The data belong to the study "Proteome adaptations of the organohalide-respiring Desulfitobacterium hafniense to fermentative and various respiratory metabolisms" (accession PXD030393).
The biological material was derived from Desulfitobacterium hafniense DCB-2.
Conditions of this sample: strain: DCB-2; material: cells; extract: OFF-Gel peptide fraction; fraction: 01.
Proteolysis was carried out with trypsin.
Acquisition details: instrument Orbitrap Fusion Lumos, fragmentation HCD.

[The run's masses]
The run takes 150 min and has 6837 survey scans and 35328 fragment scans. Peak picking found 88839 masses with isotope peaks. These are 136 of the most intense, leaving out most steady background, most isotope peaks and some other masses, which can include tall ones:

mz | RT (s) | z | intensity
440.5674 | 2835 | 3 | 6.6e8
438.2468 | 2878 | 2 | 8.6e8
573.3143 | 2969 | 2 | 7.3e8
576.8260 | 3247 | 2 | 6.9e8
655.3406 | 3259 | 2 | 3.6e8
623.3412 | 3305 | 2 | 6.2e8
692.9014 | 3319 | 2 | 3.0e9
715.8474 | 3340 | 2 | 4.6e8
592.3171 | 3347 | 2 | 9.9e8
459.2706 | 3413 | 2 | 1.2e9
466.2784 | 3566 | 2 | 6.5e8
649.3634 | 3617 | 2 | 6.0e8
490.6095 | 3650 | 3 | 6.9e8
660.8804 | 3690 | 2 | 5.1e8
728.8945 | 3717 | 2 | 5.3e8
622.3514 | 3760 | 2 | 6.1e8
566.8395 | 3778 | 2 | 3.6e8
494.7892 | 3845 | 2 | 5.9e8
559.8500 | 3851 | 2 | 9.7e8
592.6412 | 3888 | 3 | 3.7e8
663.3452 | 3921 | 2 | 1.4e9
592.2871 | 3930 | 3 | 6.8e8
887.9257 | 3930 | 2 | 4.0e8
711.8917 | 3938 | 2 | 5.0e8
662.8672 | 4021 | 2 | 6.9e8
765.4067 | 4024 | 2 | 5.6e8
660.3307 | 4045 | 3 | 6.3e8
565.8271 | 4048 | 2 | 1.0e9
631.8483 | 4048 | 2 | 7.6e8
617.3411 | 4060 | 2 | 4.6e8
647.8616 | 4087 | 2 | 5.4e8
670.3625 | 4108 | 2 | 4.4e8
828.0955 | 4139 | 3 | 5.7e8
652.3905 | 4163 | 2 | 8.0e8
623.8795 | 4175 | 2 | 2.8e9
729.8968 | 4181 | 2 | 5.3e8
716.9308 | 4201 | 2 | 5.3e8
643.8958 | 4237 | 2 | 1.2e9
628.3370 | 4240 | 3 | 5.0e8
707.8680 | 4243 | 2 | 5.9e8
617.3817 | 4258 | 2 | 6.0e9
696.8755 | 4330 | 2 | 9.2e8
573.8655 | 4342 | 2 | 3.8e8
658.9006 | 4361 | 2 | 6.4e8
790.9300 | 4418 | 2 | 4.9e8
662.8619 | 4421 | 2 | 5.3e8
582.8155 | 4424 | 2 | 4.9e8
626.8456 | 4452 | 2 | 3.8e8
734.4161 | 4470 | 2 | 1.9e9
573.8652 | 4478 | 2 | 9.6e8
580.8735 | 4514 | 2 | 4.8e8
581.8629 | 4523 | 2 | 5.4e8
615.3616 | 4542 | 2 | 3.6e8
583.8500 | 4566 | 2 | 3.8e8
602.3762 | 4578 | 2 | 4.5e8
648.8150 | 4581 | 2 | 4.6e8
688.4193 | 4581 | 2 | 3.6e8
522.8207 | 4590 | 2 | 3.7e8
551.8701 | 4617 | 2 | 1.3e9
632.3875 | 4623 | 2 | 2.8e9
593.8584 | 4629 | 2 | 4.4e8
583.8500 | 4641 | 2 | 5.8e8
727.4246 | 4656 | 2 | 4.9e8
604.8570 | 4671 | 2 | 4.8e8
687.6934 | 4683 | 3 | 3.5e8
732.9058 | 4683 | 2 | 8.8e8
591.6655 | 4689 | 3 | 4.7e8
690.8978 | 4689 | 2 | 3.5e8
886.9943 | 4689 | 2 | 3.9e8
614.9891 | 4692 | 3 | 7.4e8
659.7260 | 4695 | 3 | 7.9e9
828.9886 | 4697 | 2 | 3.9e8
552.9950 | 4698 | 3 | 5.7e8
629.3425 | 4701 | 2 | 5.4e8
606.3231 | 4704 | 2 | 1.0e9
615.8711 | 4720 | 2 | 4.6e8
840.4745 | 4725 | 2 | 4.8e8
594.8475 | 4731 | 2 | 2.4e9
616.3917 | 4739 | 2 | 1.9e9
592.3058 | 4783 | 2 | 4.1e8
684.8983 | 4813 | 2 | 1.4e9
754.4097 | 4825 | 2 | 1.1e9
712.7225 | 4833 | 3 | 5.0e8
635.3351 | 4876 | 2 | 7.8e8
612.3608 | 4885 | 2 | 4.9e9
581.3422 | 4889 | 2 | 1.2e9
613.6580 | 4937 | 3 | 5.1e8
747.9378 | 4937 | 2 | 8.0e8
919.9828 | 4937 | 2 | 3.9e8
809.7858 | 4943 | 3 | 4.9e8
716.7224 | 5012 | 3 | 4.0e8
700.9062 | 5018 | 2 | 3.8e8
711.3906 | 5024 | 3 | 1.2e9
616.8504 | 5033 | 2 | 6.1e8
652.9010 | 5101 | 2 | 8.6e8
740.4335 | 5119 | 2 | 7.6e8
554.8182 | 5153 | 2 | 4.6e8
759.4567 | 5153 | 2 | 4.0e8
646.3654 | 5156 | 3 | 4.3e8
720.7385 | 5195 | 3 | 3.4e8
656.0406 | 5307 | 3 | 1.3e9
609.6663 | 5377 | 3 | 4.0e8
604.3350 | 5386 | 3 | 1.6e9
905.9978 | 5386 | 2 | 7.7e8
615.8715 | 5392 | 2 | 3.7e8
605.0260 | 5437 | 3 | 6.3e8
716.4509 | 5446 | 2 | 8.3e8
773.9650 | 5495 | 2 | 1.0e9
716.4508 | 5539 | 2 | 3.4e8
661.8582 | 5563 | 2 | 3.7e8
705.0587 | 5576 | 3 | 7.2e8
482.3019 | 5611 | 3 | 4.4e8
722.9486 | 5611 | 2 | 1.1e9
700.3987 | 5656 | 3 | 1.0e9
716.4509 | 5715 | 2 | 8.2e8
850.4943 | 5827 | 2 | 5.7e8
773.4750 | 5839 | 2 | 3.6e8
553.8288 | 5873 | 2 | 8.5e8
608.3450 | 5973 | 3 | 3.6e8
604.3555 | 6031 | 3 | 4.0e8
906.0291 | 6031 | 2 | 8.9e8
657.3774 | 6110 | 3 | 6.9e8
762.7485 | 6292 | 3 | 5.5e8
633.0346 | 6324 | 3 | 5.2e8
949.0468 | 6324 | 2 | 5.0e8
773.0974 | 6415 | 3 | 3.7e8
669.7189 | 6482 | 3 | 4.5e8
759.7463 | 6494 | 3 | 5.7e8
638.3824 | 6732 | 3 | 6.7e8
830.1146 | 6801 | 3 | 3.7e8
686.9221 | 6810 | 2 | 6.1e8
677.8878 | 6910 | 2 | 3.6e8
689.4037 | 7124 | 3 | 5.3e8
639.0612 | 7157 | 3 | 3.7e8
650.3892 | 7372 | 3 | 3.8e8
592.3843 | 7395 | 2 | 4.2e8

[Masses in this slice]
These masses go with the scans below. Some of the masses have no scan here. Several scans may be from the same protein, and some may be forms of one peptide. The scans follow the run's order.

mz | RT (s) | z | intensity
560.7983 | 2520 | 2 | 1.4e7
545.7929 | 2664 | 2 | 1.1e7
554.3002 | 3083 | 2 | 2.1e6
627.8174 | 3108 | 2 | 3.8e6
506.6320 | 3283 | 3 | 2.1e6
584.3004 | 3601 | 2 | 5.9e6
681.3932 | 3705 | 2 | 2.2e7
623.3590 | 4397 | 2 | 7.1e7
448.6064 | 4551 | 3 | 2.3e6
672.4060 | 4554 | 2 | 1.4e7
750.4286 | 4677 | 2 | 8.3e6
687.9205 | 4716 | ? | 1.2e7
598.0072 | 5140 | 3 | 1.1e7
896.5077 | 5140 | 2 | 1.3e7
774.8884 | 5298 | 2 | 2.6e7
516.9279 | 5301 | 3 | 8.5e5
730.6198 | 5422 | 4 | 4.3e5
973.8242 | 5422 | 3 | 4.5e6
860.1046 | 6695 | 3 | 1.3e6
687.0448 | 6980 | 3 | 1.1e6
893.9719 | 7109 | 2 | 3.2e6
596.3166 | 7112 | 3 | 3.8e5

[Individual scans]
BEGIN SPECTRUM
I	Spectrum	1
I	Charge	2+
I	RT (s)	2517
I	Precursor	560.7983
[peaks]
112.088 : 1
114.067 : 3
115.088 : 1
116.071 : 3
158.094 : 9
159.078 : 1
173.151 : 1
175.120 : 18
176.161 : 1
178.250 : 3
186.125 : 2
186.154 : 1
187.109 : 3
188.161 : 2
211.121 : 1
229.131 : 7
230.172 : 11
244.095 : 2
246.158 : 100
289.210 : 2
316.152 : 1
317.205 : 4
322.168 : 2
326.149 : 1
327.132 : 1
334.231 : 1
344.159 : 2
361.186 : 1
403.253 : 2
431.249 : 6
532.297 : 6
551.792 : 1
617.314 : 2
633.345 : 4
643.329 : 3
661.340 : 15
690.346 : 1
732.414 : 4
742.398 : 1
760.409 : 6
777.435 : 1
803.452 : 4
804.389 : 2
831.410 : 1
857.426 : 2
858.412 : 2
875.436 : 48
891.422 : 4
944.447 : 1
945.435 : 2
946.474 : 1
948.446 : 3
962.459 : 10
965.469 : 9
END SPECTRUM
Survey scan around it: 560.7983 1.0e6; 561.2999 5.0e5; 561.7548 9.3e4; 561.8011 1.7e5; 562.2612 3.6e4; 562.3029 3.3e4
Plausible peptides:
1. (+229.16)-SNETVDAR | 98%
Peak identities: 246.158 = y2, 875.436 = b6, 175.120 = y1, 661.340 = b4, 230.172 = tag ion, 158.094 = y1-17, 229.131 = y2-17, 532.297 = a3, 431.249 = b2, 760.409 = b5, 633.345 = a4, 317.205 = b1, 732.414 = a5, 643.329 = b4-18, 344.159 = y3-17, 289.210 = a1, 804.389 = y7, 857.426 = b6-18, 858.412 = b6-17, 244.095 = int(NE), 403.253 = a2, 361.186 = y3, 551.792 = precursor-18^2, 742.398 = b5-18, 112.088 = imm. R-17, 946.474 = b7, 316.152 = int(TVD), 690.346 = y6

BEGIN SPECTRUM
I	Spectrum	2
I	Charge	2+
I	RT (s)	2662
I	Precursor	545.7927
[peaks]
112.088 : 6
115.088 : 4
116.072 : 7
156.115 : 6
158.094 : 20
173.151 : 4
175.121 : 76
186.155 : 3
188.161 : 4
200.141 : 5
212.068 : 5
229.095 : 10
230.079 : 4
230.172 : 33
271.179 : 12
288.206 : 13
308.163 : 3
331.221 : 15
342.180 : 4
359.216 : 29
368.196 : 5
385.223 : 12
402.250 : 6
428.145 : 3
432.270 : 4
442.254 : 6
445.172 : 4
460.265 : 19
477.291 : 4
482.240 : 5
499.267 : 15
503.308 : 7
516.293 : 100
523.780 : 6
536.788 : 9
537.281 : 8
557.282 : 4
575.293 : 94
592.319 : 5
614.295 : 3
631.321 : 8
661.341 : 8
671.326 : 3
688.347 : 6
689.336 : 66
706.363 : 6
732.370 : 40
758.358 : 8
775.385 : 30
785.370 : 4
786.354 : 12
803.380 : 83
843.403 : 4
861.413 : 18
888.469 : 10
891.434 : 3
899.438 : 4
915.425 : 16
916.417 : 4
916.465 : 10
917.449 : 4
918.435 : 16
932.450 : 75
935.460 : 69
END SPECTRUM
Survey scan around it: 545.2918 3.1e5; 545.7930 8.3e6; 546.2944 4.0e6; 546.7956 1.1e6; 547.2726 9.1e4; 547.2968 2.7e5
Plausible peptides:
1. (+229.16)-ETDNNLR | 99%
Peak identities: 516.293 = y4, 575.293 = b3, 803.380 = b5, 175.121 = y1, 689.336 = b4, 732.370 = y6, 230.172 = tag ion, 775.385 = a5, 359.216 = b1, 158.094 = y1-17, 460.265 = b2, 331.221 = a1, 499.267 = y4-17, 288.206 = y2, 786.354 = b5-17, 271.179 = y2-17, 385.223 = y3-17, 916.465 = b6, 888.469 = a6, 229.095 = int(NN), 536.788 = precursor-18^2, 631.321 = y5, 661.341 = a4, 537.281 = precursor-17^2, 402.250 = y3, 112.088 = imm. R-17, 442.254 = b2-18, 899.438 = b6-17, 230.079 = int(DN), 445.172 = int(TDNN), 557.282 = b3-18, 432.270 = a2, 785.370 = b5-18, 342.180 = int(NNL), 614.295 = y5-17, 671.326 = b4-18

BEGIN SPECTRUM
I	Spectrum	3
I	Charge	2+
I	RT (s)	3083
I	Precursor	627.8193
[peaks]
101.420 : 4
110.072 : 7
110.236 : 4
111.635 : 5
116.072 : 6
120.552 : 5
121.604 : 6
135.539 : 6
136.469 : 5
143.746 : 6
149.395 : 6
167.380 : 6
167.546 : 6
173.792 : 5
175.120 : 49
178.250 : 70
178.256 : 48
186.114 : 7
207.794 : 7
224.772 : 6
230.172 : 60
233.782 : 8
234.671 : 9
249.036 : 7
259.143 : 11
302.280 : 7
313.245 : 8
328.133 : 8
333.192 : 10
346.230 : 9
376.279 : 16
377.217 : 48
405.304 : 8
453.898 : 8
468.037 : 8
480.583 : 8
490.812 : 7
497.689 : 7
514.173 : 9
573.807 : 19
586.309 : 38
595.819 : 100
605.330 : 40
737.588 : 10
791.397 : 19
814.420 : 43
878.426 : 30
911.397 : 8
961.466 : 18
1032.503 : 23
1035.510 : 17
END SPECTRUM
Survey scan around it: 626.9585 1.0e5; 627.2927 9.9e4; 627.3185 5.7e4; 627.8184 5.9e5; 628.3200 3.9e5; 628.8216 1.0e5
Plausible peptides:
1. (+229.16)-M(+15.99)SADLDTTR | 98%
Peak identities: 595.819 = precursor-64^2, 230.172 = tag ion, 175.120 = y1, 377.217 = y3, 814.420 = b6-64, 605.330 = y5, 586.309 = b4-64, 878.426 = b6, 791.397 = y7, 961.466 = b7-18, 259.143 = y2-17

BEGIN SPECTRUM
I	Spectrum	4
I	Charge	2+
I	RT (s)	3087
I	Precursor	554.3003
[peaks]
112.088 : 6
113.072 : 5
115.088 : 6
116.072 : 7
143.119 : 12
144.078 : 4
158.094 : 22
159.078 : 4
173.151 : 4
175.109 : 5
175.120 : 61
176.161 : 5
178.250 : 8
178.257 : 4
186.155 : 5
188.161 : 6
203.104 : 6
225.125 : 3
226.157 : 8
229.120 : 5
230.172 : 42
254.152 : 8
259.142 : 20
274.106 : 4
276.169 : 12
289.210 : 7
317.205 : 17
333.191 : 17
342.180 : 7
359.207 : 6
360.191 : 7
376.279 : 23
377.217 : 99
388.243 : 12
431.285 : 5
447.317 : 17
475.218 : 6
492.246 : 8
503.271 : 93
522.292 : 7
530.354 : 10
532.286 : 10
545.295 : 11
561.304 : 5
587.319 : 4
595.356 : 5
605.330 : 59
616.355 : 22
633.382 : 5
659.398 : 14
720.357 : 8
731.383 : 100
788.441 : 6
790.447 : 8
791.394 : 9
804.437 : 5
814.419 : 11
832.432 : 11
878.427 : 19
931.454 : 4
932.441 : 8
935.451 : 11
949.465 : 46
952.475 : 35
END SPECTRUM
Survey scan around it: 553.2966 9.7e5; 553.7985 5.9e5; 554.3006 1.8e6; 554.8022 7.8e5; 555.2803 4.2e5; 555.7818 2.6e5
Against scan 3, the neutral mass is about 147.04 Da lighter. Recurring here: scan 3's y1, y3, y5 and y7. Moved by the same mass: that scan's b6 to 731.383 (b5 here).
Plausible peptides:
1. (+229.16)-SADLDTTR | 99%
Peak identities: 731.383 = b5, 377.217 = y3, 503.271 = b3, 175.120 = y1, 605.330 = y5, 230.172 = tag ion, 158.094 = y1-17, 616.355 = b4, 259.142 = y2-17, 317.205 = b1, 276.169 = y2, 388.243 = b2, 814.419 = b6-18, 832.432 = b6, 545.295 = precursor-18^2, 791.394 = y7, 492.246 = y4, 720.357 = y6, 360.191 = y3-17, 289.210 = a1, 475.218 = y4-17, 112.088 = imm. R-17, 203.104 = int(TT), 359.207 = y3-18, 175.109 = int(TT-28), 229.120 = int(DL), 804.437 = a6, 587.319 = y5-18

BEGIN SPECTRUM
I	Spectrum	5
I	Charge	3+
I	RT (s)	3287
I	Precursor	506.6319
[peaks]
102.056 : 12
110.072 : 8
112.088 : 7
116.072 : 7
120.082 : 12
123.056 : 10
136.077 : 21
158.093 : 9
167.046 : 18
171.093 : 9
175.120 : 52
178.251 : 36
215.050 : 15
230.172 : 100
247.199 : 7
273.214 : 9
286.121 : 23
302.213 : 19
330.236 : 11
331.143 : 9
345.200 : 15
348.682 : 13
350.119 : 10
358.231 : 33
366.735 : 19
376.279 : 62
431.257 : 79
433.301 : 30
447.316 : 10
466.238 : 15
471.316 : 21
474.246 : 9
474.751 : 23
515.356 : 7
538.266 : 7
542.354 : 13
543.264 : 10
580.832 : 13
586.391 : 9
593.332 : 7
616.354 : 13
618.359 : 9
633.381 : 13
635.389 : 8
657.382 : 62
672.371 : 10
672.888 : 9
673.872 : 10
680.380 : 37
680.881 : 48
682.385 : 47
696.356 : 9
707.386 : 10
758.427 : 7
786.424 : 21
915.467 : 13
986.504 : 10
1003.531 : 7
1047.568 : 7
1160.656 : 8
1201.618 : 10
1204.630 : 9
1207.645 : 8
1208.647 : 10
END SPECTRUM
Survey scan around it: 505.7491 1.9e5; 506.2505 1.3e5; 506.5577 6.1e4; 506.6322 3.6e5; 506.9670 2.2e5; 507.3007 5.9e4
Plausible peptides:
1. (+229.16)-QLADEEAK(+229.16)R | 99%
Peak identities: 230.172 = tag ion, 431.257 = y5^2, 657.382 = b4, 175.120 = y1, 358.231 = b1, 786.424 = b5, 471.316 = b2, 302.213 = y3^2, 366.735 = y4^2, 542.354 = b3, 915.467 = b6, 580.832 = y8^2, 102.056 = imm. E, 330.236 = a1, 986.504 = b7, 158.093 = y1-17, 586.391 = y3-17, 1160.656 = y8, 758.427 = a5, 112.088 = imm. R-17, 515.356 = y2-17, 1047.568 = y7

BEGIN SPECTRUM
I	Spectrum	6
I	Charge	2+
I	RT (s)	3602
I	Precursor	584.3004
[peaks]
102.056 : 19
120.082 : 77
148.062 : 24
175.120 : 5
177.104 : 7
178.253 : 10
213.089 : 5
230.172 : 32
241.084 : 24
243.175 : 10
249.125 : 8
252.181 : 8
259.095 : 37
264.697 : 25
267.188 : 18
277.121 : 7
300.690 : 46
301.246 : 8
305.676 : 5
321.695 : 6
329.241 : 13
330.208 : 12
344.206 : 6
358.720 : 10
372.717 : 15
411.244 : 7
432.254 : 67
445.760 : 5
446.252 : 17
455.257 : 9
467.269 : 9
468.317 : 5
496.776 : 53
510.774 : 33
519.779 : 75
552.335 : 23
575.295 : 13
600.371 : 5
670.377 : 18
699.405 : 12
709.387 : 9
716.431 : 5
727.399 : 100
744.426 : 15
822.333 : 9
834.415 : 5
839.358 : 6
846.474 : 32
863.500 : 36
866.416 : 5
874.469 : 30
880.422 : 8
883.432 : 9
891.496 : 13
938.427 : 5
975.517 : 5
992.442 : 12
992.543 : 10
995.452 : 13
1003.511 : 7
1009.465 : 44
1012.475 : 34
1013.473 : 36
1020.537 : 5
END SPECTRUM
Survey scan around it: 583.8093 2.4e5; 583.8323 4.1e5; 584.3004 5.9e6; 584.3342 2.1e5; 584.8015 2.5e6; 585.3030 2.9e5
Plausible peptides:
1. (+229.16)-VRDSGFEE | 99%
Peak identities: 727.399 = b5-17, 120.082 = imm. F, 259.095 = y2-18, 863.500 = a6, 510.774 = b7^2, 230.172 = tag ion, 874.469 = b6-17, 148.062 = y1, 102.056 = imm. E, 670.377 = b4-17, 446.252 = b6^2, 372.717 = b5^2, 744.426 = b5, 575.295 = precursor-18^2, 329.241 = b1, 891.496 = b6, 992.543 = a7, 822.333 = y7-17, 301.246 = a1, 1003.511 = b7-17, 344.206 = b4^2, 839.358 = y7, 716.431 = a5, 1020.537 = b7, 468.317 = b2-17, 600.371 = b3

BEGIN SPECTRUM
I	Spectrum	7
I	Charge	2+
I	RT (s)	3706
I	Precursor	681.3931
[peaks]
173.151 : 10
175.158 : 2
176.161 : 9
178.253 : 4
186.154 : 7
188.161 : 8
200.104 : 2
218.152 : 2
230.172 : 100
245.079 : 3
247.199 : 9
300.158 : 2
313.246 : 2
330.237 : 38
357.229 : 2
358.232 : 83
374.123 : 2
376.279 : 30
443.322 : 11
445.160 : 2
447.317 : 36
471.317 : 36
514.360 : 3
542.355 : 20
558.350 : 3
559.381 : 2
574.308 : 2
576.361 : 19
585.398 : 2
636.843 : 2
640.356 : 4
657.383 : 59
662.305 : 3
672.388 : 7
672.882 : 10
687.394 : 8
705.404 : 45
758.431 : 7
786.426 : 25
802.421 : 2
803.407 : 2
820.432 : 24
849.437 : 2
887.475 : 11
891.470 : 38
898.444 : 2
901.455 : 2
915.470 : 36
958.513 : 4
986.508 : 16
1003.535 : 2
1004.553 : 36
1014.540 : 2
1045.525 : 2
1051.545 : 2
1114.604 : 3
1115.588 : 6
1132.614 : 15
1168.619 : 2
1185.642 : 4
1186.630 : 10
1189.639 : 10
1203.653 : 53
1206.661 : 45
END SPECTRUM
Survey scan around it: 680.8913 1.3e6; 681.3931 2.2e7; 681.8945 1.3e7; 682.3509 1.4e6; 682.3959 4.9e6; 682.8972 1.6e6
Relative to scan 5, this peptide measures about 156.10 Da lighter. The peaks in common include that scan's b1, b2, b3, b4, b5, b6 and b7. Moved by the same mass: that scan's y7 to 891.470 (y6 here), y8 to 1004.553 (y7 here).
Plausible peptides:
1. (+229.16)-QLADEEAK(+229.16) | 99%
Peak identities: 230.172 = tag ion, 358.232 = b1, 657.383 = b4, 705.404 = y4, 891.470 = y6, 330.237 = a1, 915.470 = b6, 447.317 = y2, 1004.553 = y7, 471.317 = b2, 376.279 = y1, 786.426 = b5, 820.432 = y5, 542.355 = b3, 576.361 = y3, 986.508 = b7, 443.322 = a2, 887.475 = a6, 672.882 = precursor-17^2, 687.394 = y4-18, 758.431 = a5, 672.388 = precursor-18^2, 958.513 = a7, 640.356 = b4-17, 514.360 = a3, 558.350 = y3-18, 245.079 = int(DE), 374.123 = int(DEE), 898.444 = b6-17, 802.421 = y5-18, 300.158 = int(LAD), 803.407 = y5-17, 445.160 = int(ADEE)

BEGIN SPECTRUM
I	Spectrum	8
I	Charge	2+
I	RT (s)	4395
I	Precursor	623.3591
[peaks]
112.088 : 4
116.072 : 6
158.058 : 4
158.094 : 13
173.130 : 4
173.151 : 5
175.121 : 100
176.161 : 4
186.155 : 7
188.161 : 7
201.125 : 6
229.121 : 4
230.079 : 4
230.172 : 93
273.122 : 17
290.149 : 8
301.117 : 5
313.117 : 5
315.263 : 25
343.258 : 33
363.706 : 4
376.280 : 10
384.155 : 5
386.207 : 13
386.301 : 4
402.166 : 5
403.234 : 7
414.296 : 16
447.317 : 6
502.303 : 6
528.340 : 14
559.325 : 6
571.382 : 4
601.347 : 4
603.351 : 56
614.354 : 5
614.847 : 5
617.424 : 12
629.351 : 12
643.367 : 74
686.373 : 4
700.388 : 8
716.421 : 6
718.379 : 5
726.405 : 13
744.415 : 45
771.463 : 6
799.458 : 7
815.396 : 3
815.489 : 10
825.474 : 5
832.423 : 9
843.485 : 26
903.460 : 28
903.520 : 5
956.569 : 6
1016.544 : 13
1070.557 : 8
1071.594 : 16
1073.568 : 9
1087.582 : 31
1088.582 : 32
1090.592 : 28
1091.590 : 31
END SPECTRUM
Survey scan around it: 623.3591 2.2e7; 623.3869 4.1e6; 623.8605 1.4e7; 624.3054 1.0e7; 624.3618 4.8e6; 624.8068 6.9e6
Plausible peptides:
1. (+229.16)-LANDTVLDR | 99%
Peak identities: 175.121 = y1, 230.172 = tag ion, 643.367 = b4, 603.351 = y5, 744.415 = b5, 343.258 = b1, 903.460 = y8, 843.485 = b6, 315.263 = a1, 273.122 = y2-17, 1071.594 = b8, 414.296 = b2, 528.340 = b3, 386.207 = y3-17, 726.405 = b5-18, 158.094 = y1-17, 815.489 = a6, 832.423 = y7, 290.149 = y2, 403.234 = y3, 201.125 = int(TV), 956.569 = b7, 502.303 = y4, 716.421 = a5, 718.379 = y6, 614.354 = precursor-18^2, 402.166 = int(ANDT), 301.117 = int(AND), 614.847 = precursor-17^2, 825.474 = b6-18, 112.088 = imm. R-17, 229.121 = int(LD), 173.130 = int(TV-28), 386.301 = a2, 230.079 = int(ND), 815.396 = y7-17

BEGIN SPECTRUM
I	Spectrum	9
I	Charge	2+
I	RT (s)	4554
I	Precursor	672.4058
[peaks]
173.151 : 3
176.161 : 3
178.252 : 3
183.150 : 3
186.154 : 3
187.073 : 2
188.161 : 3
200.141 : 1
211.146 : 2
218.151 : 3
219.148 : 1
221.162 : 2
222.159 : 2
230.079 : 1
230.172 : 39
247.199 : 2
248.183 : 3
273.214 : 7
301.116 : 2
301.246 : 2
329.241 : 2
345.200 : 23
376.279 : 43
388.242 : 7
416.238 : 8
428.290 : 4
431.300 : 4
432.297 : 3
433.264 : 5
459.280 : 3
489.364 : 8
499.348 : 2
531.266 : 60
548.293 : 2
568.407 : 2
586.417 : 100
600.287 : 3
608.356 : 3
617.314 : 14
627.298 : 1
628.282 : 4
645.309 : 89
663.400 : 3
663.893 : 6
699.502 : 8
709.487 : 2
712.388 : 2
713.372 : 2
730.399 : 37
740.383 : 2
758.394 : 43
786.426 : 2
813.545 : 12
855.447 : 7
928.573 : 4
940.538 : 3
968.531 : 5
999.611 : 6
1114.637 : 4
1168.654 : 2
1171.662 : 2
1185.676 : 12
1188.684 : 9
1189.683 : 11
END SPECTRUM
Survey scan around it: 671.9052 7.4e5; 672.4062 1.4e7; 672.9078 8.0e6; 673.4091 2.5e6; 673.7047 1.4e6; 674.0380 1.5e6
Plausible peptides:
1. (+229.16)-DADNIPIK(+229.16) | 99%
Peak identities: 586.417 = y3, 645.309 = b4, 531.266 = b3, 758.394 = b5, 376.279 = y1, 230.172 = tag ion, 730.399 = a5, 345.200 = b1, 617.314 = a4, 813.545 = y5, 699.502 = y4, 416.238 = b2, 489.364 = y2, 855.447 = b6, 388.242 = a2, 663.893 = precursor-17^2, 999.611 = y7, 968.531 = b7, 928.573 = y6, 628.282 = b4-17, 663.400 = precursor-18^2, 183.150 = int(IP-28), 940.538 = a7, 740.383 = b5-18, 301.116 = int(ADN), 187.073 = int(AD), 568.407 = y3-18, 211.146 = int(IP), 230.079 = int(DN), 627.298 = b4-18

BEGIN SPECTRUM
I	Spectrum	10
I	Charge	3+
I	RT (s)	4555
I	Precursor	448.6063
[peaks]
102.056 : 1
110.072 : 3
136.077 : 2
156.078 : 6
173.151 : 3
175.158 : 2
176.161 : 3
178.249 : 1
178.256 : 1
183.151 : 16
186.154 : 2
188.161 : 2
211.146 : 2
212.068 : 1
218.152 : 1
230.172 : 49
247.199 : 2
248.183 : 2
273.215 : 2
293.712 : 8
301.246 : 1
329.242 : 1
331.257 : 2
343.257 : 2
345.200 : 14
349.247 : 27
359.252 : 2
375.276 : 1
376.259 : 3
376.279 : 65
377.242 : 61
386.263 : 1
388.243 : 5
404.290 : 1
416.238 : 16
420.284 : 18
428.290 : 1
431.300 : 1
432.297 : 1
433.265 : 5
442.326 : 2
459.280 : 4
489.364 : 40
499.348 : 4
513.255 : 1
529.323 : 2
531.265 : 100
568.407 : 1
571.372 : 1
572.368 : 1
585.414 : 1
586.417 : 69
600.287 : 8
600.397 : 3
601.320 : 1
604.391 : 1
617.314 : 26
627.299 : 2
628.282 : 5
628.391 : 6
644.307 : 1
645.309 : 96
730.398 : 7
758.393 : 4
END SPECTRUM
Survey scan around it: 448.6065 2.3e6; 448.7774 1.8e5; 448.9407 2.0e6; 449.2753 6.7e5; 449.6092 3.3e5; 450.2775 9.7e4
Same neutral mass as scan 9, at another charge and at about the same time. Recurring here: scan 9's b1, b2, b3, b4, b5, y1, y2 and y3.
Plausible peptides:
1. (+229.16)-DADNIPIK(+229.16) | 99%
Peak identities: 531.265 = b3, 645.309 = b4, 586.417 = y3, 376.279 = y1, 230.172 = tag ion, 489.364 = y2, 617.314 = a4, 183.151 = int(IP-28), 416.238 = b2, 345.200 = b1, 293.712 = y3^2, 730.398 = a5, 388.243 = a2, 628.282 = b4-17, 758.393 = b5, 211.146 = int(IP), 627.299 = b4-18, 359.252 = y1-17, 568.407 = y3-18, 513.255 = b3-18

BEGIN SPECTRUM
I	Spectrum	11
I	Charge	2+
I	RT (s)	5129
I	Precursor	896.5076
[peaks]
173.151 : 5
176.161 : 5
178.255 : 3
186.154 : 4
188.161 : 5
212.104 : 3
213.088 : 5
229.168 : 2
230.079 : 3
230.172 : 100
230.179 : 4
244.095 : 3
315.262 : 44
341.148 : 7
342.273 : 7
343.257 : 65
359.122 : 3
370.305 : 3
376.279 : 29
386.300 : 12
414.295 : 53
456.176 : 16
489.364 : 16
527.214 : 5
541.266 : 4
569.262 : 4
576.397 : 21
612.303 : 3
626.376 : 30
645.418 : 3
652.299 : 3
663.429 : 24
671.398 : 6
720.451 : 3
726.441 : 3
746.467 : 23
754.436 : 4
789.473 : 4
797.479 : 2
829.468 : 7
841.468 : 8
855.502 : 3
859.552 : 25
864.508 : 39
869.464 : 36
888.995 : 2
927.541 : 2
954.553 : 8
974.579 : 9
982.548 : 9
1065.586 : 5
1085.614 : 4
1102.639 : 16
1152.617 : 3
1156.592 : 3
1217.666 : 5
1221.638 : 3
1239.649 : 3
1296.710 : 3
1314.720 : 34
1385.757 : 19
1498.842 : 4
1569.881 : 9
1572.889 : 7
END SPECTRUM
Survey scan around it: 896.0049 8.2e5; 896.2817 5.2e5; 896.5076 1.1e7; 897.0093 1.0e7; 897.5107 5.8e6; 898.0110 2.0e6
Plausible peptides:
1. (+229.16)-IAPDQDLM(+15.99)SSLK(+229.16) | 99%
Peak identities: 230.172 = tag ion, 343.257 = b1, 414.295 = b2, 315.262 = a1, 864.508 = precursor-64^2, 869.464 = b6, 1314.720 = y10-64, 626.376 = b4, 376.279 = y1, 859.552 = y6-64, 663.429 = y4, 746.467 = y5-64, 576.397 = y3, 1385.757 = y11-64, 456.176 = int(PDQD), 489.364 = y2, 1102.639 = y8-64, 386.300 = a2, 982.548 = b7, 974.579 = y7-64, 954.553 = a7, 841.468 = a6, 341.148 = int(PDQ), 1065.586 = b8-64, 1217.666 = y9-64, 213.088 = int(PD), 754.436 = b5, 569.262 = int(PDQDL), 244.095 = int(DQ), 726.441 = a5, 359.122 = int(DQD), 1152.617 = b9-64, 1239.649 = b10-64, 645.418 = y4-18

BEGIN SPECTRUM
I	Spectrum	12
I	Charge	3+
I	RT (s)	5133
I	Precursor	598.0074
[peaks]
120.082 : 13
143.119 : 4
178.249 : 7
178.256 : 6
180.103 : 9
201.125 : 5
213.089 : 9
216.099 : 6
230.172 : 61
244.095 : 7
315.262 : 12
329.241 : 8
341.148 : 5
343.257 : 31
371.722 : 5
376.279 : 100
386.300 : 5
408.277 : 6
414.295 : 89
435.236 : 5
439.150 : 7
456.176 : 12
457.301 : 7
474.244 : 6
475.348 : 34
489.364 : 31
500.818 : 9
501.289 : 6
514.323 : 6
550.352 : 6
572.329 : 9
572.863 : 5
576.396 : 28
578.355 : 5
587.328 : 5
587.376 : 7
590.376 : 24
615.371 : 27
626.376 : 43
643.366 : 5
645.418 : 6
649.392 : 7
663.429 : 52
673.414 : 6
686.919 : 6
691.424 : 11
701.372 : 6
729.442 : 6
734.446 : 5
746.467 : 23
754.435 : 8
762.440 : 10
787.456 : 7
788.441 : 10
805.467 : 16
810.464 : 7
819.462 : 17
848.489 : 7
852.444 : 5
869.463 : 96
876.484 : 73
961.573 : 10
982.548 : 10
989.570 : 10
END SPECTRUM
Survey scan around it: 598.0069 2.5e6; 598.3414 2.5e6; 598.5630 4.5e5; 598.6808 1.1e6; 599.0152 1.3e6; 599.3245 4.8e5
Same neutral mass as scan 11, at another charge and at about the same time. Recurring here: that scan's b4, b5, b6, b7, y1, y2, y3 and y4.
Plausible peptides:
1. (+229.16)-IAPDQDLM(+15.99)SSLK(+229.16) | 99%
Peak identities: 376.279 = y1, 869.463 = b6, 414.295 = b2, 230.172 = tag ion, 663.429 = y4, 626.376 = b4, 489.364 = y2, 343.257 = b1, 576.396 = y3, 746.467 = y5-64, 315.262 = a1, 456.176 = int(PDQD), 982.548 = b7, 213.089 = int(PD), 754.435 = b5, 810.464 = y5, 244.095 = int(DQ), 216.099 = int(DQ-28), 645.418 = y4-18, 386.300 = a2, 852.444 = b6-17, 201.125 = int(SL), 341.148 = int(PDQ)

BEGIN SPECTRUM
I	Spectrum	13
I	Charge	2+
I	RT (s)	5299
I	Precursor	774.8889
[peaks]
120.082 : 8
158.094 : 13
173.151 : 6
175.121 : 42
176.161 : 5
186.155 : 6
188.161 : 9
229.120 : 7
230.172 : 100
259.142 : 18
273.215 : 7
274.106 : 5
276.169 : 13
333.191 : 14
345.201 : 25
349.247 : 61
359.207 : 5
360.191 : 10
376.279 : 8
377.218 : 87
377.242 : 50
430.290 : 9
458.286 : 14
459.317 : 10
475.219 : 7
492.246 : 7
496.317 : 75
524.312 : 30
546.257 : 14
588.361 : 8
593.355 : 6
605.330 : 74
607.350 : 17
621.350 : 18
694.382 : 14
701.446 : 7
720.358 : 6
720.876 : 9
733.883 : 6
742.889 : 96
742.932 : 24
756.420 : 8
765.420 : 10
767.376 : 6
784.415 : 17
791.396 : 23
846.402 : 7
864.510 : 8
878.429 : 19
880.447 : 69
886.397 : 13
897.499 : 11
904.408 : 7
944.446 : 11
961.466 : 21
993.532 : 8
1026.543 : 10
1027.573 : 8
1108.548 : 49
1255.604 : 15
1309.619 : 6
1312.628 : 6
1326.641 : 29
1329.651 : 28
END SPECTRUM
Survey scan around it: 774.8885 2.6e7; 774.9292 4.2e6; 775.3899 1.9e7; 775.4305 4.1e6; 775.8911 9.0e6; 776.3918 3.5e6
Relative to scan 3, the neutral mass is about 294.14 Da heavier. The peaks in common include that scan's y1, y3, y5 and y7.
Plausible peptides:
1. (+229.16)-FFM(+15.99)SADLDTTR | 99%
Peak identities: 230.172 = tag ion, 742.889 = precursor-64^2, 377.218 = y3, 496.317 = a2, 605.330 = y5, 880.447 = b6-64, 349.247 = a1, 377.242 = b1, 175.121 = y1, 524.312 = b2, 791.396 = y7, 961.466 = y9-64, 878.429 = y8, 259.142 = y2-17, 607.350 = b3-64, 1255.604 = b9-18, 694.382 = b4-64, 276.169 = y2, 158.094 = y1-17, 944.446 = b6, 360.191 = y3-17, 765.420 = b5-64, 993.532 = b7-64, 120.082 = imm. F, 492.246 = y4, 475.219 = y4-17, 229.120 = int(DL), 720.358 = y6, 274.106 = int(SAD), 359.207 = y3-18

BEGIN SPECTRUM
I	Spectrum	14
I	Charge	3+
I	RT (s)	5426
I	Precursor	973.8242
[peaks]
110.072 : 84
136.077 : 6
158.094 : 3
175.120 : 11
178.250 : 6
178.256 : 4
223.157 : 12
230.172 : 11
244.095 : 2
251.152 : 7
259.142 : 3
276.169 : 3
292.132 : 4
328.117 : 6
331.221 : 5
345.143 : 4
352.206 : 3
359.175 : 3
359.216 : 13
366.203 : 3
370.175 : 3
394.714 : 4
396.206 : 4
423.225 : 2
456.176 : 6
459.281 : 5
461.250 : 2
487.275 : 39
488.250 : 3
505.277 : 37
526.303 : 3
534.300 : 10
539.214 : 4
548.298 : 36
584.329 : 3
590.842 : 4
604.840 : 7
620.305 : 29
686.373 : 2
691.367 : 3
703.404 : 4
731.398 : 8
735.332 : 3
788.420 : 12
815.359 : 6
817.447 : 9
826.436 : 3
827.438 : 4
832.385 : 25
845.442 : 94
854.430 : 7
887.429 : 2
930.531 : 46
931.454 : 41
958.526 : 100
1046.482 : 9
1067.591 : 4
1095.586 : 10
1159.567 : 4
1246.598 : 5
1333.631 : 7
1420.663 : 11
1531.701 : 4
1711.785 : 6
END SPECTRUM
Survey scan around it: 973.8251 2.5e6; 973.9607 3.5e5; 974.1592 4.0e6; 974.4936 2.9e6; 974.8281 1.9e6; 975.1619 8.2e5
Plausible peptides:
1. (+229.16)-EQPFGGIHIYQSSSLDVPDDQTTR | 99%
Peak identities: 958.526 = b7, 845.442 = b6, 110.072 = imm. H, 930.531 = a7, 931.454 = y8, 487.275 = b2, 505.277 = y4, 548.298 = b8^2, 620.305 = y5, 832.385 = y7, 359.216 = b1, 788.420 = b5, 223.157 = int(IH-28), 230.172 = tag ion, 175.120 = y1, 1420.663 = y13, 1095.586 = b8, 1046.482 = y9, 817.447 = a6, 731.398 = b4, 604.840 = b9^2, 251.152 = int(IH), 1333.631 = y12, 456.176 = int(PDDQ), 1711.785 = y15, 136.077 = imm. Y, 815.359 = y7-17, 328.117 = int(PDD), 459.281 = a2, 1246.598 = y11, 331.221 = a1, 345.143 = int(DQT), 1159.567 = y10, 703.404 = a4, 1067.591 = a8, 827.438 = b6-18, 1531.701 = y14-17, 292.132 = int(YQ), 259.142 = y2-17, 276.169 = y2, 735.332 = y6, 488.250 = y4-17, 584.329 = b3, 158.094 = y1-17, 359.175 = int(PFGG), 244.095 = int(DQ), 686.373 = b10^2

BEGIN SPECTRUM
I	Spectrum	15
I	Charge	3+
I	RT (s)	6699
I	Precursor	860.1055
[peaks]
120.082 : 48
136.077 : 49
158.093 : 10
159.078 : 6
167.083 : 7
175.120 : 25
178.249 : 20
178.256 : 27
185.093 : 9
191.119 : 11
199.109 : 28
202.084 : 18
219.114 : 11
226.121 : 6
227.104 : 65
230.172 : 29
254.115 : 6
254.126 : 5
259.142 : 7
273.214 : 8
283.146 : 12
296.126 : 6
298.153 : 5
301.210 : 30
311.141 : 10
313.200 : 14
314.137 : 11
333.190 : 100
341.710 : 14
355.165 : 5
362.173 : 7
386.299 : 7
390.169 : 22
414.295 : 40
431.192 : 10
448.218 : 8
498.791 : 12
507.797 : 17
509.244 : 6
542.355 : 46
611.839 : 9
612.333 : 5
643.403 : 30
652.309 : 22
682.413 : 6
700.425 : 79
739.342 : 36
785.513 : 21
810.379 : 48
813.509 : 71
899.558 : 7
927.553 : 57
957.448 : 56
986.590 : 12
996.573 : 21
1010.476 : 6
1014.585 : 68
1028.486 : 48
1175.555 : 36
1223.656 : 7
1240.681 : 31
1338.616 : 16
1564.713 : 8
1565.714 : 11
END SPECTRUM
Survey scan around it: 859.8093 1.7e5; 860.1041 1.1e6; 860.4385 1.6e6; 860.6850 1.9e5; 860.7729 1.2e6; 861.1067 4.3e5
Plausible peptides:
1. (+229.16)-AIQTGLNSPEYFAFASGFDGTR | 99%
Peak identities: 333.190 = y3, 700.425 = b5, 813.509 = b6, 1014.585 = b8, 227.104 = int(PE), 927.553 = b7, 957.448 = y9, 136.077 = imm. Y, 810.379 = y8, 1028.486 = y10, 120.082 = imm. F, 542.355 = b3, 414.295 = b2, 739.342 = y7, 1175.555 = y11, 1240.681 = b10, 643.403 = b4, 301.210 = b1, 230.172 = tag ion, 199.109 = int(PE-28), 175.120 = y1, 390.169 = int(PEY), 652.309 = y6, 996.573 = b8-18, 785.513 = a6, 202.084 = int(NS), 1338.616 = y12, 986.590 = a8, 283.146 = int(YF-28), 314.137 = int(SPE), 219.114 = int(FA), 1565.714 = y14+i, 191.119 = int(FA-28), 158.093 = y1-17, 311.141 = int(YF), 431.192 = y4-17, 185.093 = int(SP), 273.214 = a1, 1564.713 = y14, 448.218 = y4, 899.558 = a7, 386.299 = a2, 167.083 = int(SP-18), 1223.656 = b10-17, 259.142 = y2-17, 682.413 = b5-18, 1010.476 = y10-18, 296.126 = int(SPE-18), 159.078 = int(TG)

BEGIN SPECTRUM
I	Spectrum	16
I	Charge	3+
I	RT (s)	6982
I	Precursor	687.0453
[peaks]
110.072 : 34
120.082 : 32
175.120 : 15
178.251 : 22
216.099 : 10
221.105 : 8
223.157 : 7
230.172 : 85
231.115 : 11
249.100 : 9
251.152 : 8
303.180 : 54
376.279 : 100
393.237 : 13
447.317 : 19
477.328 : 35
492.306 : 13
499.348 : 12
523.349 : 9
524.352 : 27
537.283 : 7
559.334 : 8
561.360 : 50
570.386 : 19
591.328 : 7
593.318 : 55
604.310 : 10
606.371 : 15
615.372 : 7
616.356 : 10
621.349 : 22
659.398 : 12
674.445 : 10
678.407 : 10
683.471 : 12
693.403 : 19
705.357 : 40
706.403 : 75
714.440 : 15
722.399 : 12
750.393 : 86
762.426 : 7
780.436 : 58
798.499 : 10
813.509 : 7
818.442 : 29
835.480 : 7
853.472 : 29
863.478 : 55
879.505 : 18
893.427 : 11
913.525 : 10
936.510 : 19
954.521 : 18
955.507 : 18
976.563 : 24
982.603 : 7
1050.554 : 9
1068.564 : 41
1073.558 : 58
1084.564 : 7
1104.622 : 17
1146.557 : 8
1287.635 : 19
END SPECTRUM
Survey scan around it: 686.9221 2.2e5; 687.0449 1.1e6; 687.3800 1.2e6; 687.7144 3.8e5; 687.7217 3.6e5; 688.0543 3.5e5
Plausible peptides:
1. (+229.16)-YVEEIIQHLTSVDGAR | 99%
Peak identities: 750.393 = b4, 230.172 = tag ion, 863.478 = b5, 303.180 = y3, 705.357 = y7, 110.072 = imm. H, 818.442 = y8, 976.563 = b6, 621.349 = b3, 955.507 = y9, 1104.622 = b7, 175.120 = y1, 393.237 = b1, 492.306 = b2, 722.399 = a4, 604.310 = y6, 835.480 = a5
Likely also present: (+229.16)-SFEIFTNLVSSETK(+229.16), 3+, precursor 687.39. Ions: 376.279 = y1, 477.328 = y2, 593.318 = b3, 606.371 = y3, 693.403 = y4, 706.403 = b4, 780.436 = y5, 853.472 = b5, 879.505 = y6, 954.521 = b6, 1068.564 = b7

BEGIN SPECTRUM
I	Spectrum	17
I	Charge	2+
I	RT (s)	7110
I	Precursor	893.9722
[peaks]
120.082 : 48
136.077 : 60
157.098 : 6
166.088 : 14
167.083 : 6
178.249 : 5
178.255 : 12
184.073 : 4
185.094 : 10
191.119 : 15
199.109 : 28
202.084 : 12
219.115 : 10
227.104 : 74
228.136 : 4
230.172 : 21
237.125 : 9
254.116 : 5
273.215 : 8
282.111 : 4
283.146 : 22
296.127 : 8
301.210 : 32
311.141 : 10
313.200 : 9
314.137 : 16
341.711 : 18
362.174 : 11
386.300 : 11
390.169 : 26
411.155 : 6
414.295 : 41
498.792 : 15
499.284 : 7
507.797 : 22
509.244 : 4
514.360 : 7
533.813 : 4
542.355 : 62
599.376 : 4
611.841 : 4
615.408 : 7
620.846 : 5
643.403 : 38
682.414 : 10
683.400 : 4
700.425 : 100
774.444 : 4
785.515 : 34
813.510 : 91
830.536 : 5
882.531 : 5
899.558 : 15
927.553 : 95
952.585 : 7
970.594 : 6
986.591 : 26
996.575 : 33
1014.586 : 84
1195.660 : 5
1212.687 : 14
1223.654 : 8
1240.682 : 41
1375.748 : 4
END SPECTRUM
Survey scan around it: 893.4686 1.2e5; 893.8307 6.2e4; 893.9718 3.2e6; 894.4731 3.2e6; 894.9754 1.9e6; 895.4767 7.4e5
Against scan 15, this peptide measures about 791.36 Da lighter. Shared peaks include scan 15's b2, b3, b4, b5, b6, b7, b8 and b10. Shifted by that mass: scan 15's y9 to 166.088 (y1 here), y10 to 237.125 (y2 here).
Plausible peptides:
1. (+229.16)-AIQTGLNSPEYFAF | 99%
Peak identities: 700.425 = b5, 927.553 = b7, 813.510 = b6, 1014.586 = b8, 227.104 = int(PE), 542.355 = b3, 136.077 = imm. Y, 120.082 = imm. F, 414.295 = b2, 1240.682 = b10, 643.403 = b4, 785.515 = a6, 996.575 = b8-18, 301.210 = b1, 199.109 = int(PE-28), 390.169 = int(PEY), 986.591 = a8, 283.146 = int(YF-28), 230.172 = tag ion, 314.137 = int(SPE), 899.558 = a7, 166.088 = y1, 1212.687 = a10, 202.084 = int(NS), 386.300 = a2, 311.141 = int(YF), 219.115 = y2-18, 185.094 = int(SP), 682.414 = b5-18, 237.125 = y2, 273.215 = a1, 1223.654 = b10-17, 296.127 = int(SPE-18), 615.408 = a4, 514.360 = a3, 167.083 = int(SP-18), 157.098 = int(SP-28), 184.073 = int(NS-18), 683.400 = b5-17, 228.136 = int(LN)

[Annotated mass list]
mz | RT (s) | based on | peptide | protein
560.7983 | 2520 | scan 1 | (+229.16)-SNETVDAR | Swt1-like HEPN domain-containing protein (B8FV58)
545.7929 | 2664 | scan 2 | (+229.16)-ETDNNLR | Swt1-like HEPN domain-containing protein (B8FV58)
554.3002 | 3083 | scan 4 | (+229.16)-SADLDTTR | Swt1-like HEPN domain-containing protein (B8FV58)
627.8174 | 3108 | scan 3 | (+229.16)-M(+15.99)SADLDTTR | Swt1-like HEPN domain-containing protein (B8FV58)
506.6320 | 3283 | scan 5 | (+229.16)-QLADEEAK(+229.16)R | Swt1-like HEPN domain-containing protein (B8FV58)
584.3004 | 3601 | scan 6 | (+229.16)-VRDSGFEE | Swt1-like HEPN domain-containing protein (B8FV58)
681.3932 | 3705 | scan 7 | (+229.16)-QLADEEAK(+229.16) | Swt1-like HEPN domain-containing protein (B8FV58)
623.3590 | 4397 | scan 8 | (+229.16)-LANDTVLDR | Swt1-like HEPN domain-containing protein (B8FV58)
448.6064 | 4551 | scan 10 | (+229.16)-DADNIPIK(+229.16) | Swt1-like HEPN domain-containing protein (B8FV58)
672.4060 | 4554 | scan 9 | (+229.16)-DADNIPIK(+229.16) | Swt1-like HEPN domain-containing protein (B8FV58)
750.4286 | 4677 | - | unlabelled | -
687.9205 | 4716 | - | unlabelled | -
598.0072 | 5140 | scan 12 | (+229.16)-IAPDQDLM(+15.99)SSLK(+229.16) | Swt1-like HEPN domain-containing protein (B8FV58)
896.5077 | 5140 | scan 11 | (+229.16)-IAPDQDLM(+15.99)SSLK(+229.16) | Swt1-like HEPN domain-containing protein (B8FV58)
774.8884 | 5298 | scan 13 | (+229.16)-FFM(+15.99)SADLDTTR | Swt1-like HEPN domain-containing protein (B8FV58)
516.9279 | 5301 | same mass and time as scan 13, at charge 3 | (+229.16)-FFM(+15.99)SADLDTTR | Swt1-like HEPN domain-containing protein (B8FV58)
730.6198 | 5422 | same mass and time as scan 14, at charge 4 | (+229.16)-EQPFGGIHIYQSSSLDVPDDQTTR | Swt1-like HEPN domain-containing protein (B8FV58)
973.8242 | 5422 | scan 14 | (+229.16)-EQPFGGIHIYQSSSLDVPDDQTTR | Swt1-like HEPN domain-containing protein (B8FV58)
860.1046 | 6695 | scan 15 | (+229.16)-AIQTGLNSPEYFAFASGFDGTR | Swt1-like HEPN domain-containing protein (B8FV58)
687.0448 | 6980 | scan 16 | (+229.16)-YVEEIIQHLTSVDGAR | Swt1-like HEPN domain-containing protein (B8FV58)
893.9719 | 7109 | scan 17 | (+229.16)-AIQTGLNSPEYFAF | Swt1-like HEPN domain-containing protein (B8FV58)
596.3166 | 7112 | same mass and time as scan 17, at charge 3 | (+229.16)-AIQTGLNSPEYFAF | Swt1-like HEPN domain-containing protein (B8FV58)

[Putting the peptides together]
- Scans 1, 2, 3, 4, 5, 6, 7, 8, 9, 10, 11, 12, 13, 14, 15, 16 and 17: 15 peptides of Swt1-like HEPN domain-containing protein (Dhaf_0639, B8FV58). These scans cover residues 728-751, 795-806, 834-840, 842-849, 919-926, 941-971, 999-1007, 1065-1075, 1083-1098 and 1130-1137 of its 1137 residues.